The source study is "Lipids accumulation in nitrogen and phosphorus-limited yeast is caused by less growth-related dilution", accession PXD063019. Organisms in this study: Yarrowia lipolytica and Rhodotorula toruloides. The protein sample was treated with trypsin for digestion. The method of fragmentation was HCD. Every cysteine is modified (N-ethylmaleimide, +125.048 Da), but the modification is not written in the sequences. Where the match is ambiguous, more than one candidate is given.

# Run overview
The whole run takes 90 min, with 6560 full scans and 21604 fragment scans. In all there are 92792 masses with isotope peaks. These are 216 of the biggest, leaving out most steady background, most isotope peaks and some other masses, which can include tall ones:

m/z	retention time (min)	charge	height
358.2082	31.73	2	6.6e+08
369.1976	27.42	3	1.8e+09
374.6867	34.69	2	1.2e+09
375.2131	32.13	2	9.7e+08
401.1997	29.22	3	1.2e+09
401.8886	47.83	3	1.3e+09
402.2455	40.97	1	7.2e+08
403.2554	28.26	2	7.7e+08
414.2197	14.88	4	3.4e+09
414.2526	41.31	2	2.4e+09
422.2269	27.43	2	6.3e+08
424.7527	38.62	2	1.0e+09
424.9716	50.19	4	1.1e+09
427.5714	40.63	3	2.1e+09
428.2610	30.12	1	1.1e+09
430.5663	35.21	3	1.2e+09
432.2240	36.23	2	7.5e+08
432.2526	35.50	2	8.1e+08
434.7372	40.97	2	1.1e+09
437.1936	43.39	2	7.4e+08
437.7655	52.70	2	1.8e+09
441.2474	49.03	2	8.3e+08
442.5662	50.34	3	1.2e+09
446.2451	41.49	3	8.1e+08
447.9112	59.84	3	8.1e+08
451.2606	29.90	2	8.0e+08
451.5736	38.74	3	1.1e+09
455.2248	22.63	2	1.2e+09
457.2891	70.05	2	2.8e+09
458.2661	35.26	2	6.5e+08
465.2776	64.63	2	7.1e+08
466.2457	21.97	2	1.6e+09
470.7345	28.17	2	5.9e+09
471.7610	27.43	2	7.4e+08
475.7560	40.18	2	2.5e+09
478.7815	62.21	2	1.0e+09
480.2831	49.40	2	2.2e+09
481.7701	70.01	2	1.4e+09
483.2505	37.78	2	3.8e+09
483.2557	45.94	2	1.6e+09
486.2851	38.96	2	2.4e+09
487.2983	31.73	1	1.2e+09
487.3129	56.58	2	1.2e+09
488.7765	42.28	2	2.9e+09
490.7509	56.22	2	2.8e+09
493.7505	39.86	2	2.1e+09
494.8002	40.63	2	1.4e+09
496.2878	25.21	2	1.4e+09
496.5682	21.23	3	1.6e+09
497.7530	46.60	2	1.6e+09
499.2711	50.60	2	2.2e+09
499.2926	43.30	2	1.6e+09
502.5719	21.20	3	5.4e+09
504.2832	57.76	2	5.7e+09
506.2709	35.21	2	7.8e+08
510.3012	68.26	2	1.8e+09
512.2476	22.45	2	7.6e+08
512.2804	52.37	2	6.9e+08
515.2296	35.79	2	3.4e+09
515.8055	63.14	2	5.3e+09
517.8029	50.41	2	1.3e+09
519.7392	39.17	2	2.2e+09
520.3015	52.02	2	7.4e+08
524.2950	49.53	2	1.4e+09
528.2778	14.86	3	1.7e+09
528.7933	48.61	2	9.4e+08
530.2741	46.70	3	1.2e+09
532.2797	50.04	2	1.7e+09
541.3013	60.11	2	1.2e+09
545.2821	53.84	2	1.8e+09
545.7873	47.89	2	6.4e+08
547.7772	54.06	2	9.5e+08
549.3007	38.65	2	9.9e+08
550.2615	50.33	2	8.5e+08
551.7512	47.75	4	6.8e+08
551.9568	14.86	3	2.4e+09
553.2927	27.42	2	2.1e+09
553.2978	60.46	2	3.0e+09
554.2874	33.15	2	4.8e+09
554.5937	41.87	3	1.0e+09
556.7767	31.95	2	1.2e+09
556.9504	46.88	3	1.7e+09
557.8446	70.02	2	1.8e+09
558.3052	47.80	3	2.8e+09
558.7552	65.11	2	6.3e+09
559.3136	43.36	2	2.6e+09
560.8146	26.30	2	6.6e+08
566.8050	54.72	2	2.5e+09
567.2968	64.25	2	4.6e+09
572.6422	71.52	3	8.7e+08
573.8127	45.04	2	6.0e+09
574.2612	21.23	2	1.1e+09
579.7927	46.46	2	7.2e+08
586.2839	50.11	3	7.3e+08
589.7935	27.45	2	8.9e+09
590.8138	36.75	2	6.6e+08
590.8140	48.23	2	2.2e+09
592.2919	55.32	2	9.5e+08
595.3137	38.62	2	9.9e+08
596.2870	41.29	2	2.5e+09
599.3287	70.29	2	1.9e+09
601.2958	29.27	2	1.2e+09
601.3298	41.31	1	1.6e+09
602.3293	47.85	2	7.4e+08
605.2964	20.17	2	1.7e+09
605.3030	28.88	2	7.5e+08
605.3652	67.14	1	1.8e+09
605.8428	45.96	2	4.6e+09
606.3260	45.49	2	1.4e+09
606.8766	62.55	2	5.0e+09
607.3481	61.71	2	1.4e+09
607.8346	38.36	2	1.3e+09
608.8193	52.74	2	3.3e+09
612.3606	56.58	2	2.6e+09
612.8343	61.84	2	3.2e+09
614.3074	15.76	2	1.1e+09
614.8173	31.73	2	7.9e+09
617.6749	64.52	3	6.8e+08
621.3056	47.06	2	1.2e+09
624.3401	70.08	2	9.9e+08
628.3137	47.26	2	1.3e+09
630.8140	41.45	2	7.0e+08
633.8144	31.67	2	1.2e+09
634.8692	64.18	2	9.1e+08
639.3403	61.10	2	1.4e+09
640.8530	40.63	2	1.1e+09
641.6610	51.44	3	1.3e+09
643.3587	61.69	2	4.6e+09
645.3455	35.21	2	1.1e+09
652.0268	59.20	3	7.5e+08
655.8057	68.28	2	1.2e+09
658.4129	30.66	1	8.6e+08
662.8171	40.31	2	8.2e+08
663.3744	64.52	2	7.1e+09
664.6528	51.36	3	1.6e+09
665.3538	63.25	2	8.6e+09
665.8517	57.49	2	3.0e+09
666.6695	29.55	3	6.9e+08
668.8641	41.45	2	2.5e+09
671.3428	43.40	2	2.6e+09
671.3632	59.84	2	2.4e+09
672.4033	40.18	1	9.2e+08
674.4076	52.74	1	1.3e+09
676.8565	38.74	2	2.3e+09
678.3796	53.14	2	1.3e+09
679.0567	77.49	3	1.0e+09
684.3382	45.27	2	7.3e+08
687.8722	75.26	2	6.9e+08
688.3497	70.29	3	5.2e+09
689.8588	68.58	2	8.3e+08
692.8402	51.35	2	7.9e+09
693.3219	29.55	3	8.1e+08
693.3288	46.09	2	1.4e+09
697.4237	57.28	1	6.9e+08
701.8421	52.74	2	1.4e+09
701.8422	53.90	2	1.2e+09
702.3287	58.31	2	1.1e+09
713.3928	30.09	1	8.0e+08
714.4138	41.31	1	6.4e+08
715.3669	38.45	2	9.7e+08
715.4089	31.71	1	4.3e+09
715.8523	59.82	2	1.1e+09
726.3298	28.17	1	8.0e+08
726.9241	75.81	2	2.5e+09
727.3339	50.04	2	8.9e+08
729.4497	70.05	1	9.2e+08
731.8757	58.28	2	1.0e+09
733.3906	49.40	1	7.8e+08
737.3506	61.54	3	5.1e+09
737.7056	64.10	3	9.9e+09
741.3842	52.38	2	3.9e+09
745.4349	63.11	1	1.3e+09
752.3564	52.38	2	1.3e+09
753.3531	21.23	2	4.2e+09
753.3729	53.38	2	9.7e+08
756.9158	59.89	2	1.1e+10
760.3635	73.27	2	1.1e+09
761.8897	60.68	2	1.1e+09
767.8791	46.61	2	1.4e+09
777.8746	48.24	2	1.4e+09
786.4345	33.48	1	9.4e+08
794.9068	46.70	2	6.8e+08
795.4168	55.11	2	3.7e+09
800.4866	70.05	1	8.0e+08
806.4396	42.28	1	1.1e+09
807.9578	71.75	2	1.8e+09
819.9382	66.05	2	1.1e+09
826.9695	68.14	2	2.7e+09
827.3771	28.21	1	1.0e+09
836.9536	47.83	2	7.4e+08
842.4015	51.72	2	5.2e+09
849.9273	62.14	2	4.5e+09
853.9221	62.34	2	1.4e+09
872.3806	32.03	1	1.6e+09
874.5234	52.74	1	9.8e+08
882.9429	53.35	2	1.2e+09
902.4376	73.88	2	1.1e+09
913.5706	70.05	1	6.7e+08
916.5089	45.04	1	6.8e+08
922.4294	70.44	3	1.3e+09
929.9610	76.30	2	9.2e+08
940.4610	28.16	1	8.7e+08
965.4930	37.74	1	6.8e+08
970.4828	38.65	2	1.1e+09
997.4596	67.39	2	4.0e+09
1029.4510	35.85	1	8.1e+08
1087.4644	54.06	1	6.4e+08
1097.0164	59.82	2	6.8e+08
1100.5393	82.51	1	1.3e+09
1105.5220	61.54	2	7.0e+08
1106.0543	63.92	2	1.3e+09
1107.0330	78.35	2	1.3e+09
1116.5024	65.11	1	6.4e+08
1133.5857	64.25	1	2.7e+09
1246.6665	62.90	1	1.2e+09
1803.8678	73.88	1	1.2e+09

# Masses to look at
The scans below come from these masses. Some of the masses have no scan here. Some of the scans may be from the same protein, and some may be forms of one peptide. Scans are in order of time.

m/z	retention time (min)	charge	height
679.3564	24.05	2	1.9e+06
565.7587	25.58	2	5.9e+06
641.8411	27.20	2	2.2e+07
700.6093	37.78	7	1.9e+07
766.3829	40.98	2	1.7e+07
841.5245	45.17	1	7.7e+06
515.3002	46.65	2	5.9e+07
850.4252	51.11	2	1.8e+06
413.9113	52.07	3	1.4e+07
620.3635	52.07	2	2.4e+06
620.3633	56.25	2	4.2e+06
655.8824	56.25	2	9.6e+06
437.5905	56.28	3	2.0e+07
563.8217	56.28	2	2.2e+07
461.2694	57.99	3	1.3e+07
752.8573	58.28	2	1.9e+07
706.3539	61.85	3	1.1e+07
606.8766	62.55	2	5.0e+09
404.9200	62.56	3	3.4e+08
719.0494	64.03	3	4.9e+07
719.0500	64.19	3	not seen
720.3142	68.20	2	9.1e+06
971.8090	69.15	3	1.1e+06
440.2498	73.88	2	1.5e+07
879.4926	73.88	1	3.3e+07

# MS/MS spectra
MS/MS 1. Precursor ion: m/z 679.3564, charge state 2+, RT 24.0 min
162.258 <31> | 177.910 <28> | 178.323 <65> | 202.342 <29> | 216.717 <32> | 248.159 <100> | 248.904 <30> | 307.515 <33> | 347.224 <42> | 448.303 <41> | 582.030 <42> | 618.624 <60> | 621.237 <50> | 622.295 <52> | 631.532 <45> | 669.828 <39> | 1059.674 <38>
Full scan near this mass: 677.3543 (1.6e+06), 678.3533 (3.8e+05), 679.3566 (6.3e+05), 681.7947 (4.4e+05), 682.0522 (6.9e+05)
Leading candidate: no confident match

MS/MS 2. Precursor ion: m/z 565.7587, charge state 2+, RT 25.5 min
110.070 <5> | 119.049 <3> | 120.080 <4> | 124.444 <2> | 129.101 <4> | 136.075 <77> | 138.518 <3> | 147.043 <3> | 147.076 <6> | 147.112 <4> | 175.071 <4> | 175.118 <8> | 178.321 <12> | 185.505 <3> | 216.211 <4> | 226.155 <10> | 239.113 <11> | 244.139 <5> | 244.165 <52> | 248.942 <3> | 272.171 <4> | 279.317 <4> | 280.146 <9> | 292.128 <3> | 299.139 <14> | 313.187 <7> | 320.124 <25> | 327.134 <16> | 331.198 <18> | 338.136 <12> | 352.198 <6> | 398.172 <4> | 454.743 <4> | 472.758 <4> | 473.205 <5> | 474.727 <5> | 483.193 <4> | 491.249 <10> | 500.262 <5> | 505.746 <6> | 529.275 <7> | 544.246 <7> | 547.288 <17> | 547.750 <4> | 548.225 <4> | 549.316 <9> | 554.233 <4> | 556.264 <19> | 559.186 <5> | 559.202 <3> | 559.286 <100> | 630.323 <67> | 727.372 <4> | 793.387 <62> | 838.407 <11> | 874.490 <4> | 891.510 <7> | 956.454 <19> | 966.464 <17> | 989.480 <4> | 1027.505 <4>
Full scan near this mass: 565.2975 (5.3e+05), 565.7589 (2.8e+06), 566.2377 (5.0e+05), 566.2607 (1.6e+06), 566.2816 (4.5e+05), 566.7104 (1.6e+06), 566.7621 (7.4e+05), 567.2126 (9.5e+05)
Leading candidate: SSYYAPATDR - 99%
Source protein: GAR domain-containing protein (AAT19DRAFT_11241, A0A2S9ZXL4)
Fragment matches:
imm. Y	136.075
a(2)	147.076
b(2)	175.071
y(1)	175.118
y(5)++	280.146
int(YY-CO)	299.139
b(3)-H2O	320.124
int(YY)	327.134
b(3)	338.136
int(YYA)	398.172
b(4)-H2O	483.193
b(5)-H2O	554.233
y(5)	559.286
y(6)	630.323
y(7)	793.387
y(8)	956.454

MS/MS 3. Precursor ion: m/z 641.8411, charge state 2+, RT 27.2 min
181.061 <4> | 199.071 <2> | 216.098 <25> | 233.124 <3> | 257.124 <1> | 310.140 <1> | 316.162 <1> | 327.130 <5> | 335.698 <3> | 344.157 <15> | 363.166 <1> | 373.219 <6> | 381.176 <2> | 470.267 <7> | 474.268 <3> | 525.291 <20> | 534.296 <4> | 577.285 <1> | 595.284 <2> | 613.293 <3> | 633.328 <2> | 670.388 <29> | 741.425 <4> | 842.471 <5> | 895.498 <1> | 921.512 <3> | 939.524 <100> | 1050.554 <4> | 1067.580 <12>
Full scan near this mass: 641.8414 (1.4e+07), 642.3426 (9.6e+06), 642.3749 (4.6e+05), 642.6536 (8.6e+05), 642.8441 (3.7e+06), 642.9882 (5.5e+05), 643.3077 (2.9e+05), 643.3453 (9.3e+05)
Leading candidate: SQQPTAPVTPTR - 99%
Source protein: Uncharacterized protein (AAT19DRAFT_13996, A0A2T0AAD6)
Fragment matches:
b(2)-NH3	199.071
b(2)	216.098
int(QQ)	257.124
a(3)	316.162
b(3)-NH3	327.130
y(6)++	335.698
b(3)	344.157
y(3)	373.219
y(9)++	470.267
y(4)	474.268
y(10)-H2O++	525.291
y(10)++	534.296
b(6)-H2O	595.284
b(6)	613.293
prec-NH3++	633.328
y(6)	670.388
y(7)	741.425
y(8)	842.471
y(9)-H2O	921.512
y(9)	939.524
y(10)-NH3	1050.554
y(10)	1067.580

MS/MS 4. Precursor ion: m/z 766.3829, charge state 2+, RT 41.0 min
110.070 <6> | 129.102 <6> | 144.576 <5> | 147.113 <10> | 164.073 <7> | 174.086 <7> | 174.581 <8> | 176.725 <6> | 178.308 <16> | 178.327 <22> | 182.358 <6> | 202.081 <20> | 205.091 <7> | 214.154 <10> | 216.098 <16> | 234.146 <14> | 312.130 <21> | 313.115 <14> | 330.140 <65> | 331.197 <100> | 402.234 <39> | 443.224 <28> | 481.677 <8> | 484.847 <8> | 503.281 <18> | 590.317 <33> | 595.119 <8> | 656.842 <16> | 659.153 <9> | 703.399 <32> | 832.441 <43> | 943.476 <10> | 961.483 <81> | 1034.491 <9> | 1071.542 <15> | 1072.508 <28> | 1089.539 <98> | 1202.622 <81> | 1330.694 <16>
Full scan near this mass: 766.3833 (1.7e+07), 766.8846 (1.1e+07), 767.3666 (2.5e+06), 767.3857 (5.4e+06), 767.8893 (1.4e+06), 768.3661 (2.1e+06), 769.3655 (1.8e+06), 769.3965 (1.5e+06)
Leading candidate: NSQLQEELSTAPSK - 99%
Source protein: a variant or close relative of Nuclear distribution protein PAC1 (PAC1, A0A511KGR0)
Fragment matches:
y(1)-H2O	129.102
y(1)	147.113
a(2)	174.086
b(2)	202.081
int(SQ)	216.098
y(2)	234.146
b(3)-H2O	312.130
b(3)-NH3	313.115
b(3)	330.140
y(3)	331.197
y(4)	402.234
b(4)	443.224
y(5)	503.281
y(6)	590.317
y(12)-H2O++	656.842
y(7)	703.399
y(8)	832.441
y(9)-H2O	943.476
y(9)	961.483
y(10)-NH3	1072.508
y(10)	1089.539
y(11)	1202.622
y(12)	1330.694

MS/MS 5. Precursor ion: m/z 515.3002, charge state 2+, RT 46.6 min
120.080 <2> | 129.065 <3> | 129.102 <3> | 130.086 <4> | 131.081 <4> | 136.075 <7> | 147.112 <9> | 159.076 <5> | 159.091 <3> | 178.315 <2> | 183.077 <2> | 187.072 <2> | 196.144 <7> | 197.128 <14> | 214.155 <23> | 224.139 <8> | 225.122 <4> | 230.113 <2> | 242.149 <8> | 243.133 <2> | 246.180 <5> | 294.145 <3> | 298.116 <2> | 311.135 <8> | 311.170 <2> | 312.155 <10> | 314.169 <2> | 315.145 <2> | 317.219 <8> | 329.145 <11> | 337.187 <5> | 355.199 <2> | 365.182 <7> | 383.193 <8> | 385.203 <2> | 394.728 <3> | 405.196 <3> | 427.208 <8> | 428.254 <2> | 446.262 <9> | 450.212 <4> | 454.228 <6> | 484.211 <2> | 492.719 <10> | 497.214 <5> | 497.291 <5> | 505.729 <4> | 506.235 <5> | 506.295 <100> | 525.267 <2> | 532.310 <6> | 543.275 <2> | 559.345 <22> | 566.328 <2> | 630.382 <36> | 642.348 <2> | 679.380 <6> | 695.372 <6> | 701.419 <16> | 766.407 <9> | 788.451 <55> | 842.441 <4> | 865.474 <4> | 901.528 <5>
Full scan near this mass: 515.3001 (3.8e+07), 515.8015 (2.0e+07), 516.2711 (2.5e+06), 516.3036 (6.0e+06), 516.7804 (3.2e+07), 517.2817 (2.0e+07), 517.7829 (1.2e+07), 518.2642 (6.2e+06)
Leading candidate: QLSAALEAVK - 99%
Source protein: RHTO0S14e00892g1_1 (RHTO0S_14e00892g, A0A061BBB2)
Fragment matches:
y(1)-H2O	129.102
y(1)-NH3	130.086
int(SA-CO)	131.081
y(1)	147.112
int(SA)	159.076
a(2)	214.155
b(2)-H2O	224.139
b(2)-NH3	225.122
int(SAA)	230.113
b(2)	242.149
int(LE)	243.133
y(2)	246.180
b(3)-H2O	311.170
b(3)-NH3	312.155
int(ALE)	314.169
y(3)	317.219
b(4)-NH3	383.193
y(8)++	394.728
y(4)-H2O	428.254
y(4)	446.262
b(5)-NH3	454.228
prec-H2O++	506.295
y(5)	559.345
b(6)-H2O	566.328
y(6)	630.382
b(7)-H2O	695.372
y(7)	701.419
b(8)-H2O	766.407
y(8)	788.451
b(9)-H2O	865.474
y(9)	901.528

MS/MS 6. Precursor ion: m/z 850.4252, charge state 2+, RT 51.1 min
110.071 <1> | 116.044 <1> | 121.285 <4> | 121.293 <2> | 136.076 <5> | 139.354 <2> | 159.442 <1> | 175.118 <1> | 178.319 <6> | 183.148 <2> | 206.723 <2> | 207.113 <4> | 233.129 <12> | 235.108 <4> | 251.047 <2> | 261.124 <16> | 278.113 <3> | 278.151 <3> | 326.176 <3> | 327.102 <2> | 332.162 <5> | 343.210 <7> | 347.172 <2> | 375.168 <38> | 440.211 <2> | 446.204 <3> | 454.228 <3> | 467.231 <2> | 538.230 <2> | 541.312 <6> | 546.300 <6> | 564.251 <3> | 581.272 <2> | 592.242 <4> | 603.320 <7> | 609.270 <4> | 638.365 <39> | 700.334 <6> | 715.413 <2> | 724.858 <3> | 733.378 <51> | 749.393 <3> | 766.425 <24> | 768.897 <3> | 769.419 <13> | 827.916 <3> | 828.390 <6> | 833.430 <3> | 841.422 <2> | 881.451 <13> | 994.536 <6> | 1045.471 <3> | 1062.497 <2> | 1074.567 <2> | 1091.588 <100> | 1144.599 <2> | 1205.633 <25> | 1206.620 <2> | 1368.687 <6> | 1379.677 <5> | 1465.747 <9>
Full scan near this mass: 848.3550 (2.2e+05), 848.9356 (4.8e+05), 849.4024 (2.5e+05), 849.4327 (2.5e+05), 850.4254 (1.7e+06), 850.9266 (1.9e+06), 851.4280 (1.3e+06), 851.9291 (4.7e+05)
Leading candidate: YAPYNPIDQPPTPAR - 99%
Source protein: Uncharacterized protein (AAT19DRAFT_16108, A0A2T0A5S4)
Fragment matches:
imm. Y	136.076
y(1)	175.118
a(2)	207.113
int(PY-CO)	233.129
b(2)	235.108
int(PY)	261.124
int(YN)	278.113
b(3)	332.162
y(3)	343.210
int(PYN)	375.168
int(APYN)	446.204
y(5)	541.312
y(10)++	546.300
a(5)	581.272
b(5)-NH3	592.242
y(11)++	603.320
b(5)	609.270
y(6)	638.365
int(PYNPID)	700.334
y(13)-NH3++	724.858
y(13)++	733.378
y(7)-NH3	749.393
y(7)	766.425
y(14)++	768.897
prec-H2O++	841.422
y(8)	881.451
y(9)	994.536
b(9)-NH3	1045.471
b(9)	1062.497
y(10)-NH3	1074.567
y(10)	1091.588
y(11)	1205.633
y(12)	1368.687
y(13)	1465.747

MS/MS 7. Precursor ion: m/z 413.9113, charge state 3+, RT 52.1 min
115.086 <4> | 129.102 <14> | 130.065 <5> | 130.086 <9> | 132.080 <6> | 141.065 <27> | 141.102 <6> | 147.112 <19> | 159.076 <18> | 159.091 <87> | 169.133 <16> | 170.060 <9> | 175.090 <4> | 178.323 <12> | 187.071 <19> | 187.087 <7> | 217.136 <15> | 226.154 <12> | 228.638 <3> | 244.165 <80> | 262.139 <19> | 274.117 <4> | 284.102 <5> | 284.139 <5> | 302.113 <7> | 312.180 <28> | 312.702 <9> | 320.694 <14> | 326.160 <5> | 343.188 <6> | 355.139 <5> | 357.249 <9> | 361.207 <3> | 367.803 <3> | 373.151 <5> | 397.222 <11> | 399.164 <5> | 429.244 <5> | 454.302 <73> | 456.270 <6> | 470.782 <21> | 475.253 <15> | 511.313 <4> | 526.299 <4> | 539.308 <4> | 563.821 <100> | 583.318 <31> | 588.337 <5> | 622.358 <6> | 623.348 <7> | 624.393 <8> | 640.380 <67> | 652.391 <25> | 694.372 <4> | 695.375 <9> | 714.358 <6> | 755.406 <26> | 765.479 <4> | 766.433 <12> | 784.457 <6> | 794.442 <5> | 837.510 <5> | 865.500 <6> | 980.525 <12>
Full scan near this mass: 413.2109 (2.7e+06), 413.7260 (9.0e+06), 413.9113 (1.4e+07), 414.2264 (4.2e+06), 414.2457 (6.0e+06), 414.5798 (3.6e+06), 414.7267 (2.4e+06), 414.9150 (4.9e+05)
Leading candidate: LWRPVINVDK - 99%
Source protein: Large subunit ribosomal protein L27Ae (Rt10032_c03g1240, A0A511KA12)
Fragment matches:
y(1)-H2O	129.102
y(1)-NH3	130.086
y(1)	147.112
imm. W	159.091
b(3)++	228.638
y(2)	262.139
y(3)	361.207
b(3)	456.270
y(8)++	470.782
y(4)	475.253
int(WRPV)	539.308
y(9)++	563.821
y(5)	588.337
a(5)	624.393
b(5)	652.391
b(6)	765.479
y(7)-H2O	766.433
y(7)	784.457

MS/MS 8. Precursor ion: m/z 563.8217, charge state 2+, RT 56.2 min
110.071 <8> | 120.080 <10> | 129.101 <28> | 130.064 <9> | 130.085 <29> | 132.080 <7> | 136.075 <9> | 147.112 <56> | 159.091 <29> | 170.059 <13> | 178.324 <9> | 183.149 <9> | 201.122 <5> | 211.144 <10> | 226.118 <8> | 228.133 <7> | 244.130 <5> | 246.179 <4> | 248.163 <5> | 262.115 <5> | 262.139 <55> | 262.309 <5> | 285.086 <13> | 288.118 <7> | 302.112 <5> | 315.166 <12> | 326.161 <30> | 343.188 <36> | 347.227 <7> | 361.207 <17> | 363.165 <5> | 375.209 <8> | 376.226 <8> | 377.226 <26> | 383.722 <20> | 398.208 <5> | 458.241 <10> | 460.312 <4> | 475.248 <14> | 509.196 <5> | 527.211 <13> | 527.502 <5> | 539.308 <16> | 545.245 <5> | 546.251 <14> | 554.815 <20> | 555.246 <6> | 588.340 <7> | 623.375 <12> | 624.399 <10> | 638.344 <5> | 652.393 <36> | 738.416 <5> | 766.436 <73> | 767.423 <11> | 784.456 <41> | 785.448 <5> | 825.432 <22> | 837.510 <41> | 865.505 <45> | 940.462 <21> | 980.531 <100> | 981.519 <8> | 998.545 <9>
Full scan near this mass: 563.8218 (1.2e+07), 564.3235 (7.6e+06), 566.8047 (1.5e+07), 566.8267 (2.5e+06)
Relative to scan 7, the neutral mass is about 113.08 Da lighter. Recurring here: that scan's y(1), y(2), y(3), y(4), y(5) and y(7). Moved by the same mass: that scan's b(3) to 343.188 (b(2) here), b(5) to 539.308 (b(4) here), b(6) to 652.393 (b(5) here).
Leading candidate: WRPVINVDK - 99%
Source protein: Large subunit ribosomal protein L27Ae (Rt10032_c03g1240, A0A511KA12)
Fragment matches:
y(1)-H2O	129.101
y(1)-NH3	130.085
y(1)	147.112
imm. W	159.091
int(IN)	228.133
y(2)-H2O	244.130
y(2)	262.139
b(2)-NH3	326.161
b(2)	343.188
y(3)	361.207
b(6)-NH3++	375.209
b(6)++	383.722
y(4)	475.248
b(4)	539.308
prec-H2O++	554.815
y(5)	588.340
a(5)	624.399
b(5)	652.393
b(6)	766.436
y(7)-NH3	767.423
y(7)	784.456
a(7)	837.510
b(7)	865.505
b(8)	980.531

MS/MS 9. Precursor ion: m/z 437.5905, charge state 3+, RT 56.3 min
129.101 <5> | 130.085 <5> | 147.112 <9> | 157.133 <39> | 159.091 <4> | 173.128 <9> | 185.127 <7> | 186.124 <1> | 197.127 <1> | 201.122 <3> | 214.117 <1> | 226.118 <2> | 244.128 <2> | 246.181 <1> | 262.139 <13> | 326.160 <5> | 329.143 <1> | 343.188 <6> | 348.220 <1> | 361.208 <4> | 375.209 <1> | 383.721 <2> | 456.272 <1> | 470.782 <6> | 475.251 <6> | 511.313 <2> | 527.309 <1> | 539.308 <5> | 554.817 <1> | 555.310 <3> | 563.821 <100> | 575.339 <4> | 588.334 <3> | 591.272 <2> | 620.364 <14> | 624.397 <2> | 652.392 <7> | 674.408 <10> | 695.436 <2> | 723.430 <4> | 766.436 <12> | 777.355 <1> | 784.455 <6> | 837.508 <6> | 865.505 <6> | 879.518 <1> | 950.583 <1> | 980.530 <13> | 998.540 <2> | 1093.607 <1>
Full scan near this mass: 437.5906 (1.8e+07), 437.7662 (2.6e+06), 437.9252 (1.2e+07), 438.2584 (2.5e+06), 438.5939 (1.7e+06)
Relative to scan 7, this peptide measures about 71.04 Da heavier. Recurring here: that scan's y(1), y(2), y(3), y(4), y(5), y(7), y(8)++ and y(9)++. Shifted by that mass: scan 7's b(3) to 527.309 (b(4) here), b(5) to 723.430 (b(6) here).
Leading candidate: ALWRPVINVDK - 99%
Source protein: Large subunit ribosomal protein L27Ae (Rt10032_c03g1240, A0A511KA12)
Fragment matches:
y(1)-H2O	129.101
y(1)-NH3	130.085
y(1)	147.112
a(2)	157.133
imm. W	159.091
b(2)	185.127
int(NV-CO)	186.124
int(PV)	197.127
int(NV)	214.117
y(2)-H2O	244.128
y(2)	262.139
int(NVD)	329.143
int(WR)	343.188
y(3)	361.208
int(LWR)	456.272
y(8)++	470.782
y(4)	475.251
b(4)	527.309
int(WRPV)	539.308
y(9)-H2O++	554.817
y(9)-NH3++	555.310
y(9)++	563.821
y(5)	588.334
y(10)++	620.364
a(6)	695.436
b(6)	723.430
y(7)	784.455

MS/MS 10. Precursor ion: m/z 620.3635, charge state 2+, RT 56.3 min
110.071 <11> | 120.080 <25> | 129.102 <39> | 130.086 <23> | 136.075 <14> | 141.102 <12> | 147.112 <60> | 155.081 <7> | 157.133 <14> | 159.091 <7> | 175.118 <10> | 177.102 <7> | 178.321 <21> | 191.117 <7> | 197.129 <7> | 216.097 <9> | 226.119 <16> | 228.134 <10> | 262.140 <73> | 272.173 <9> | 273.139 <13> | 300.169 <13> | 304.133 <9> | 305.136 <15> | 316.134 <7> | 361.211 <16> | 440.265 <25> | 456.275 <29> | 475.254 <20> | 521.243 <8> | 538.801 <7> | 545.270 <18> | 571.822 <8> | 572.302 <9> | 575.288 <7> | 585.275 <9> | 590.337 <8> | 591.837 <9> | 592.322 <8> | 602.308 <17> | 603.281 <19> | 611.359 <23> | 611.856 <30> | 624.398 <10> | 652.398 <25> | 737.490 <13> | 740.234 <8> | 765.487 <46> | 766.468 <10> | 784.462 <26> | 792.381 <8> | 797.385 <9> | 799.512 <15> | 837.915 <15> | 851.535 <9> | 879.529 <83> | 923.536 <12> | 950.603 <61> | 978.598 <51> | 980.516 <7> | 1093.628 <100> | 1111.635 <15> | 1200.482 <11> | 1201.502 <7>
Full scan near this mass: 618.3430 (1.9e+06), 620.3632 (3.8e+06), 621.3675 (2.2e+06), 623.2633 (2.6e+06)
The same neutral mass as scan 7, in a different charge state, but 4 min later. Shared peaks include scan 7's b(3), b(5), b(6), y(1), y(2), y(3), y(4) and y(7).
Leading candidate: LWRPVINVDK - 99%
Source protein: Large subunit ribosomal protein L27Ae (Rt10032_c03g1240, A0A511KA12)
Fragment matches:
y(1)-H2O	129.102
y(1)-NH3	130.086
y(1)	147.112
imm. W	159.091
int(PV)	197.129
int(IN)	228.134
y(2)	262.140
a(2)	272.173
b(2)	300.169
y(3)	361.211
b(7)++	440.265
b(3)	456.275
y(4)	475.254
b(9)-NH3++	538.801
prec-H2O++	611.359
prec-NH3++	611.856
b(5)	652.398
a(6)	737.490
b(6)	765.487
y(7)	784.462
a(7)	851.535
b(7)	879.529
y(8)-NH3	923.536
a(8)	950.603
b(8)	978.598
b(9)	1093.628

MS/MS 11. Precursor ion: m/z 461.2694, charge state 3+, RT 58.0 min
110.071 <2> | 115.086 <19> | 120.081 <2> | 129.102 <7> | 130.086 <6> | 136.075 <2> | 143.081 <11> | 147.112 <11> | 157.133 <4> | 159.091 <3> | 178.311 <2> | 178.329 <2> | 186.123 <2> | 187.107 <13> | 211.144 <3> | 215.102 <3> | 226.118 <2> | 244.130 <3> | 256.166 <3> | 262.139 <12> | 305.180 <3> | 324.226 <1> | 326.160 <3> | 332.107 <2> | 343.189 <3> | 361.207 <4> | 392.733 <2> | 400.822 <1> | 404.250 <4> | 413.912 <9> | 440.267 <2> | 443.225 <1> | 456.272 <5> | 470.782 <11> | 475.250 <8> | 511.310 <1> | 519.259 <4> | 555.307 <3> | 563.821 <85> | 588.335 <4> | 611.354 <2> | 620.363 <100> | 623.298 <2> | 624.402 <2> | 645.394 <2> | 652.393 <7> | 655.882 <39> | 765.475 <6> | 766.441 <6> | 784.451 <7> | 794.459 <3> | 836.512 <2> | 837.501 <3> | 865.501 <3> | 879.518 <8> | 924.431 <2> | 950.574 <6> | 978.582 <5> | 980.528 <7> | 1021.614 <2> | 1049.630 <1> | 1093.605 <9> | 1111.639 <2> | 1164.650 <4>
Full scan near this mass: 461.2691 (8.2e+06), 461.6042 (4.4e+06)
Against scan 9, the neutral mass is about 71.04 Da heavier. Shared peaks include that scan's y(2), y(3), y(4), y(5), y(7), y(8)++, y(9)++ and y(10)++. Moved by the same mass: scan 9's b(2) to 256.166 (b(3) here), b(6) to 794.459 (b(7) here).
Leading candidate: AALWRPVINVDK - 99%
Source protein: Large subunit ribosomal protein L27Ae (Rt10032_c03g1240, A0A511KA12)
Fragment matches:
a(2)	115.086
y(1)-H2O	129.102
y(1)-NH3	130.086
b(2)	143.081
y(1)	147.112
imm. W	159.091
int(VD-CO)	187.107
int(VD)	215.102
y(2)-H2O	244.130
b(3)	256.166
y(2)	262.139
int(WR)	343.189
y(3)	361.207
y(7)++	392.733
y(10)+++	413.912
int(LWR)	456.272
y(8)++	470.782
y(4)	475.250
y(9)-NH3++	555.307
y(9)++	563.821
y(5)	588.335
y(10)-H2O++	611.354
y(10)++	620.363
y(11)++	655.882
y(7)-H2O	766.441
y(7)	784.451
b(7)	794.459

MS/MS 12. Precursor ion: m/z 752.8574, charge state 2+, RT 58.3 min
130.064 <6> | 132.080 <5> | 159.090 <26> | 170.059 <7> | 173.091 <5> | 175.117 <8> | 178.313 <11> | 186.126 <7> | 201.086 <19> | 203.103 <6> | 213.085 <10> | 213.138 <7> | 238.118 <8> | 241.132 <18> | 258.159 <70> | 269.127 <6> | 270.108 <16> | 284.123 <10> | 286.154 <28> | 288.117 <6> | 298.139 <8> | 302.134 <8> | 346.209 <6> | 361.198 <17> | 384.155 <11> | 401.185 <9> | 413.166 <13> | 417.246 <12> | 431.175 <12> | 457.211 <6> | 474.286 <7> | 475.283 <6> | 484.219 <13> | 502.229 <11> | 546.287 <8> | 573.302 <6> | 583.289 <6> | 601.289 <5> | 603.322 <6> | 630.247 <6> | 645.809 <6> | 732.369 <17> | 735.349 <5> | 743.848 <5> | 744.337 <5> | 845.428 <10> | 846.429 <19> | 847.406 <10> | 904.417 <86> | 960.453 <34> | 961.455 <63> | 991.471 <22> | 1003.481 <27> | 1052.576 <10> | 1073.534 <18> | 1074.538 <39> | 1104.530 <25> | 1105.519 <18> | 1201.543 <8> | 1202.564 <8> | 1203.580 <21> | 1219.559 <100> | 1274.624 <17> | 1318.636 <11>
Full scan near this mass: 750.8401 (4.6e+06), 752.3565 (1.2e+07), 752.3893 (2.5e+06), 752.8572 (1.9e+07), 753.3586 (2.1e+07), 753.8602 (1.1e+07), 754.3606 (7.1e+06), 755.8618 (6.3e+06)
Leading candidate: WVDTVGDWEAAQK - 99%
Source protein: GAR domain-containing protein (AAT19DRAFT_11241, A0A2S9ZXL4)
Fragment matches:
imm. W	159.090
int(EA-CO)	173.091
int(EA)	201.086
a(2)	258.159
b(2)	286.154
y(3)	346.209
b(3)	401.185
y(4)	417.246
b(4)-H2O	484.219
b(4)	502.229
y(5)	546.287
a(5)	573.302
b(5)-H2O	583.289
b(5)	601.289
y(6)	732.369
prec-H2O++	743.848
prec-NH3++	744.337
y(7)	847.406
y(8)	904.417
y(9)	1003.481
y(10)	1104.530
y(11)-H2O	1201.543
y(11)	1219.559
y(12)	1318.636
Probable second peptide in the scan: ETAEIDNQEIWR (2+, m/z 752.36): y(1) 175.117, b(3) 302.134, y(2) 361.198, b(4) 431.175, y(3) 474.286, y(4) 603.322, y(6) 845.428, y(7) 960.453, y(8) 1073.534

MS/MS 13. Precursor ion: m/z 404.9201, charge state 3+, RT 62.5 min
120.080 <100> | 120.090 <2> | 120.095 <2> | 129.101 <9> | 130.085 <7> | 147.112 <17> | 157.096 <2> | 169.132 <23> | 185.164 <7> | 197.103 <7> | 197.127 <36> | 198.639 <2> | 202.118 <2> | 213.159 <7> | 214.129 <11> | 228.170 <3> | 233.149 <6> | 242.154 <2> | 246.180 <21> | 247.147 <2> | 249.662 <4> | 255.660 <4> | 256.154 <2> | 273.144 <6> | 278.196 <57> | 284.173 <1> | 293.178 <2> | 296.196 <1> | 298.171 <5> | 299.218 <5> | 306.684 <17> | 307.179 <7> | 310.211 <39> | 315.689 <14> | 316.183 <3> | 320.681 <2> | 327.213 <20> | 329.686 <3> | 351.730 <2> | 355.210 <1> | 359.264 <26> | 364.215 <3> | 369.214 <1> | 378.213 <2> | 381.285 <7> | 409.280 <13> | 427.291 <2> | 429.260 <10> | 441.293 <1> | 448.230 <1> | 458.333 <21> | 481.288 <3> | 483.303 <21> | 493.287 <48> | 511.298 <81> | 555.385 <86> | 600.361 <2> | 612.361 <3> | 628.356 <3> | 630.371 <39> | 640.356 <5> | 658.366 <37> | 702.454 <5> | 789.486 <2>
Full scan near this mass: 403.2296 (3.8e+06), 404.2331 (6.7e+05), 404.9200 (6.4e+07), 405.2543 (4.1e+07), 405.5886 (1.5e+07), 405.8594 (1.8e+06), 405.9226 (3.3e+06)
Leading candidate: GRLPSFPVIVK - 99%
Source protein: Large subunit ribosomal protein L27Ae (Rt10032_c03g1240, A0A511KA12)
Fragment matches:
imm. F	120.080
y(1)-H2O	129.101
y(1)-NH3	130.085
y(1)	147.112
int(PV-CO)	169.132
int(VI-CO)	185.164
b(2)-NH3	197.103
int(PV)	197.127
int(VI)	213.159
b(2)	214.129
y(2)-H2O	228.170
y(2)	246.180
b(5)-H2O++	247.147
b(5)++	256.154
y(5)++	278.196
a(3)	299.218
int(PVI)	310.211
b(6)-H2O++	320.681
b(3)	327.213
b(6)++	329.686
y(6)++	351.730
y(3)	359.264
b(7)++	378.213
int(PVIV)	409.280
y(4)	458.333
a(5)	483.303
b(5)-H2O	493.287
b(5)	511.298
y(5)	555.385
a(6)	630.371
b(6)-H2O	640.356
b(6)	658.366
y(6)	702.454
y(7)	789.486

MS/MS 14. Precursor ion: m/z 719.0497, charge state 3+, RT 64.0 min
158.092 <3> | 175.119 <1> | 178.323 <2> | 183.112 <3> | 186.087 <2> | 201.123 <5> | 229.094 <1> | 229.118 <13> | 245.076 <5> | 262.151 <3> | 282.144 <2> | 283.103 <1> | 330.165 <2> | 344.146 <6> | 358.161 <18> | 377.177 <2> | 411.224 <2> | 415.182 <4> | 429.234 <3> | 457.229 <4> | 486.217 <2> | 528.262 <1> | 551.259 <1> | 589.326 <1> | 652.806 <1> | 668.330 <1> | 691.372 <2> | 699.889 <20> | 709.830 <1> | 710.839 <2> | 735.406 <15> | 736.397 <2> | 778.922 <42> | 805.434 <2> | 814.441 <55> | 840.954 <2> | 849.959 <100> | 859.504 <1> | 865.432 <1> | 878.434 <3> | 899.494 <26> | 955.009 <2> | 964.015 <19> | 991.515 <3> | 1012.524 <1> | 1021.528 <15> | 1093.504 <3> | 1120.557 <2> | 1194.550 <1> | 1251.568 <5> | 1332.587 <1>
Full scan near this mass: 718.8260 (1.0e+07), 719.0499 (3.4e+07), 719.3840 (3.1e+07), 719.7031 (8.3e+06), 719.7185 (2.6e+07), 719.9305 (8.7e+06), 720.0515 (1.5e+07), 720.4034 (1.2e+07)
Leading candidate: IDEVAASAPALEEQVTSLRR - 99%
Source protein: Uncharacterized protein (AAT19DRAFT_13996, A0A2T0AAD6)
Fragment matches:
y(1)-NH3	158.092
y(1)	175.119
a(2)	201.123
b(2)	229.118
int(DE)	245.076
a(3)	330.165
int(DEV)	344.146
b(3)	358.161
int(PALE)	411.224
int(DEVA)	415.182
a(4)	429.234
b(4)	457.229
int(EEQV)	486.217
b(5)	528.262
b(7)-H2O	668.330
y(12)-NH3++	691.372
y(12)++	699.889
y(13)++	735.406
y(14)++	778.922
y(15)-H2O++	805.434
y(15)++	814.441
y(16)-H2O++	840.954
y(16)++	849.959
y(7)	859.504
y(17)++	899.494
y(18)-H2O++	955.009
y(18)++	964.015
y(19)-H2O++	1012.524
y(19)++	1021.528
Probable second peptide in the scan: NAGTCEFLVDSR (2+, m/z 718.83): b(2) 186.087, y(2) 262.151, y(3) 377.177, y(5) 589.326, y(6) 736.397, y(8) 1093.504, y(9) 1194.550, y(10) 1251.568

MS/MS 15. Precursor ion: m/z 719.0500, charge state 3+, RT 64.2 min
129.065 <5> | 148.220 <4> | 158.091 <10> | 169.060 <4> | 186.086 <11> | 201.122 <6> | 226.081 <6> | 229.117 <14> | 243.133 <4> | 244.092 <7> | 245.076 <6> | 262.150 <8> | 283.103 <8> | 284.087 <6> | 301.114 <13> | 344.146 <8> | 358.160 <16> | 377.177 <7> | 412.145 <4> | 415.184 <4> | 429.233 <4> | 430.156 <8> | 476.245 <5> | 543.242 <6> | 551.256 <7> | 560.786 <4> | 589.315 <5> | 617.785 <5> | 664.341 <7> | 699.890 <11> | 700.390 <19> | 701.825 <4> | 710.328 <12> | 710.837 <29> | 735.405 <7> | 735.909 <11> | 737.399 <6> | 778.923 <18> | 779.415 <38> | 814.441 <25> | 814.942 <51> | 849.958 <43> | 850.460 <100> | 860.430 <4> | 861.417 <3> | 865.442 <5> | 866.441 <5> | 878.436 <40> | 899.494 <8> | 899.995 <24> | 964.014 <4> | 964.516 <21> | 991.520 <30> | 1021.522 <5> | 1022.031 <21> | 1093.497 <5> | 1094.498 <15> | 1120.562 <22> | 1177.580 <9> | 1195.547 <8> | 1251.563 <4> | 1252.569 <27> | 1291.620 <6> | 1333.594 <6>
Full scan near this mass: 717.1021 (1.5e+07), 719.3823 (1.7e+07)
The same precursor as scan 14 and at about the same time. Recurring here: scan 14's y(12)++, y(13)++, y(14)++, y(15)++, y(16)++, y(17)++, y(18)++ and y(19)++.
Leading candidate: IDEVAASAPALEEQVTSLRR - 90%
Source protein: Uncharacterized protein (AAT19DRAFT_13996, A0A2T0AAD6)
Fragment matches:
y(1)-NH3	158.091
a(2)	201.122
b(2)	229.117
b(3)	358.160
y(12)++	699.890
y(12)++ 13C	700.390
y(13)++	735.405
y(13)++ 13C	735.909
y(14)++	778.923
y(15)++	814.441
y(16)++	849.958
y(17)++	899.494
y(18)++	964.014
y(19)++	1021.522
Probable second peptide in the scan: NAGTCEFLVDSR (2+, m/z 718.83): b(2) 186.086, y(2) 262.150, y(3) 377.177, y(4) 476.245, y(7) 865.442, y(8) 1093.497, y(10) 1251.563

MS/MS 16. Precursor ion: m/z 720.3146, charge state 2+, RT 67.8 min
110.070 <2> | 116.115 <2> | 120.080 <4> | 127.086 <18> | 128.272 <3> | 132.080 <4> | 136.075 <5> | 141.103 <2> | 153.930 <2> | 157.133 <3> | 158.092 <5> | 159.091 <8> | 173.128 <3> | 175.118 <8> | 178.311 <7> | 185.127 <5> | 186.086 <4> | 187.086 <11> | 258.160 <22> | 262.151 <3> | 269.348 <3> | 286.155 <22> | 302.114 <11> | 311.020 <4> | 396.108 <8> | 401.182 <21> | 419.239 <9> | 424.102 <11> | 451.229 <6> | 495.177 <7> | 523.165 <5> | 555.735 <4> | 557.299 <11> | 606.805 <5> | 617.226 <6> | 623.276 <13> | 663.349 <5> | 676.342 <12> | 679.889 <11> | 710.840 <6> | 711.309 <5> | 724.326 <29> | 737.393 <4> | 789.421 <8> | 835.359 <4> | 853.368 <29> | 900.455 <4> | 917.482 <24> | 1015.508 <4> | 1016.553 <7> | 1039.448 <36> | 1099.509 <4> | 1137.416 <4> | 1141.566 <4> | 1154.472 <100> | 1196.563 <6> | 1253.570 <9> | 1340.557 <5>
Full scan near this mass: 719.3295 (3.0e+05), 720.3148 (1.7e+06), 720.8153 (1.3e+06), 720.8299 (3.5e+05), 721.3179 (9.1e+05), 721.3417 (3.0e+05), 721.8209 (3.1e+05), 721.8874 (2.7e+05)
Leading candidate: VWDWETGDFER - 99%
Source protein: Nuclear distribution protein PAC1 (PAC1, A0A511KGR0)
Fragment matches:
imm. F	120.080
y(1)-NH3	158.092
imm. W	159.091
y(1)	175.118
a(2)	258.160
b(2)	286.155
int(WD)	302.114
b(3)	401.182
y(3)	451.229
y(5)	623.276
prec-H2O++	711.309
y(6)	724.326
y(7)-H2O	835.359
y(7)	853.368
y(8)	1039.448
y(9)	1154.472
y(10)	1340.557

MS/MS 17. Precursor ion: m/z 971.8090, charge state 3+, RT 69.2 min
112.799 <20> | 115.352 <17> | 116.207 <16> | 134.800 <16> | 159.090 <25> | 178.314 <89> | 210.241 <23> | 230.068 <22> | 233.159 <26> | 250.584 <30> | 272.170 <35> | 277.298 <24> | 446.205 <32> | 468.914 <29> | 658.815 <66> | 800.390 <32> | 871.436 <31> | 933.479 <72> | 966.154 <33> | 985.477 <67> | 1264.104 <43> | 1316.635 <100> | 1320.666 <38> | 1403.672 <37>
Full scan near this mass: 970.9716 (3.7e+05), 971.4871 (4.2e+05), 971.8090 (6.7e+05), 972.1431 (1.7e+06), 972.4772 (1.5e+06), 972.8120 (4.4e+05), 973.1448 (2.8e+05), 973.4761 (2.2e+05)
Leading candidate: WSITDLTVHTPSTASPAYNAQQGSQPR - 90%
Source protein: BY PROTMAP: gi|472582335|gb|EMS20027.1| glycerol:H+ symporter Gup1 [Rhodosporidium toruloides NP11] gi|647400240|emb|CDR45526.1| RHTO0S11e01530g1_1 [Rhodosporidium toruloides] (FGENESH: predicted gene_3.54, A0A0K3CAR7)
Fragment matches:
imm. W	159.090
y(2)	272.170
int(PAYN)	446.205
y(12)++	658.815
y(7)	800.390
y(8)	871.436
y(9)	985.477
y(24)++	1264.104
y(12)	1316.635
y(25)++	1320.666
y(13)	1403.672

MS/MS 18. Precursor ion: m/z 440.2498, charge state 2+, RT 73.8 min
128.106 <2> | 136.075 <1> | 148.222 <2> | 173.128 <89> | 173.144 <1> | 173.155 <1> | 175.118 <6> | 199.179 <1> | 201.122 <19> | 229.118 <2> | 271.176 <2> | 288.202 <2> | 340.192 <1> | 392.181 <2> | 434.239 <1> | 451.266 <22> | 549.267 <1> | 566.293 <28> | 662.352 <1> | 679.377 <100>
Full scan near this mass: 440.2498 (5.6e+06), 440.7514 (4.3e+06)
Leading candidate: SILDYLR - 99%
Source protein: a variant or close relative of Nuclear distribution protein PAC1 (PAC1, A0A511KGR0)
Fragment matches:
imm. Y	136.075
a(2)	173.128
y(1)	175.118
b(2)	201.122
int(LD)	229.118
y(2)-NH3	271.176
y(2)	288.202
y(5)++	340.192
int(LDY)	392.181
y(3)-NH3	434.239
y(3)	451.266
y(4)-NH3	549.267
y(4)	566.293
y(5)-NH3	662.352
y(5)	679.377

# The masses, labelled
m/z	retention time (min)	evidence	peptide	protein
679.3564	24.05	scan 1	no label	-
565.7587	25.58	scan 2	SSYYAPATDR	GAR domain-containing protein (A0A2S9ZXL4)
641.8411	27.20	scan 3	SQQPTAPVTPTR	Uncharacterized protein (A0A2T0AAD6)
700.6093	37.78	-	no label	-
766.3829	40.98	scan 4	NSQLQEELSTAPSK	a variant or close relative of PAC1
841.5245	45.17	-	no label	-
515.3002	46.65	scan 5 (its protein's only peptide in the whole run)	QLSAALEAVK	RHTO0S14e00892g1_1 (A0A061BBB2) (rests on one peptide)
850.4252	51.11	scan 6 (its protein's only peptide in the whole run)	YAPYNPIDQPPTPAR	Uncharacterized protein (A0A2T0A5S4) (rests on one peptide)
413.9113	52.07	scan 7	LWRPVINVDK	Large subunit ribosomal protein L27Ae (A0A511KA12)
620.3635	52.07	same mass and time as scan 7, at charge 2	LWRPVINVDK	Large subunit ribosomal protein L27Ae (A0A511KA12)
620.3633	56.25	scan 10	LWRPVINVDK	Large subunit ribosomal protein L27Ae (A0A511KA12)
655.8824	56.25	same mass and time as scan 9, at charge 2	ALWRPVINVDK	Large subunit ribosomal protein L27Ae (A0A511KA12)
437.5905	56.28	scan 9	ALWRPVINVDK	Large subunit ribosomal protein L27Ae (A0A511KA12)
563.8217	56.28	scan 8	WRPVINVDK	Large subunit ribosomal protein L27Ae (A0A511KA12)
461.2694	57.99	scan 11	AALWRPVINVDK	Large subunit ribosomal protein L27Ae (A0A511KA12)
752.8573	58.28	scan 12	WVDTVGDWEAAQK	GAR domain-containing protein (A0A2S9ZXL4)
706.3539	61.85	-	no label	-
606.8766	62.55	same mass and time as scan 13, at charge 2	GRLPSFPVIVK	Large subunit ribosomal protein L27Ae (A0A511KA12)
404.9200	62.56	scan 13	GRLPSFPVIVK	Large subunit ribosomal protein L27Ae (A0A511KA12)
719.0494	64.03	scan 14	IDEVAASAPALEEQVTSLRR	Uncharacterized protein (A0A2T0AAD6)
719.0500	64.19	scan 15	IDEVAASAPALEEQVTSLRR	Uncharacterized protein (A0A2T0AAD6)
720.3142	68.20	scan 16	VWDWETGDFER	PAC1
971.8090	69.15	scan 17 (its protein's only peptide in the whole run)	WSITDLTVHTPSTASPAYNAQQGSQPR	BY PROTMAP: gi|472582335|gb|EMS20027.1| glycerol:H+ symporter Gup1 [Rhodosporidium toruloides NP11] gi|647400240|emb|CDR45526.1| RHTO0S11e01530g1_1 [Rhodosporidium toruloides] (A0A0K3CAR7) (rests on one peptide)
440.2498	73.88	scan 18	SILDYLR	a variant or close relative of PAC1
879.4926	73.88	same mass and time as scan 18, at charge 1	SILDYLR	a variant or close relative of PAC1

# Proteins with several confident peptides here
- Scans 2 and 12: 2 peptides of GAR domain-containing protein (AAT19DRAFT_11241, A0A2S9ZXL4). These scans cover residues 245-257 and 364-373 of its 863 residues.
- Scans 3, 14 and 15: 2 peptides of Uncharacterized protein (AAT19DRAFT_13996, A0A2T0AAD6). These scans cover residues 1388-1407 and 1676-1687 of its 1822 residues.
- Scans 4, 16 and 18: 3 peptides of Nuclear distribution protein PAC1 (PAC1, A0A511KGR0) or of its close relatives.
- Scans 7, 8, 9, 10, 11 and 13: 5 peptides of Large subunit ribosomal protein L27Ae (Rt10032_c03g1240, A0A511KA12). These scans cover residues 160-171 and 208-218 of its 241 residues.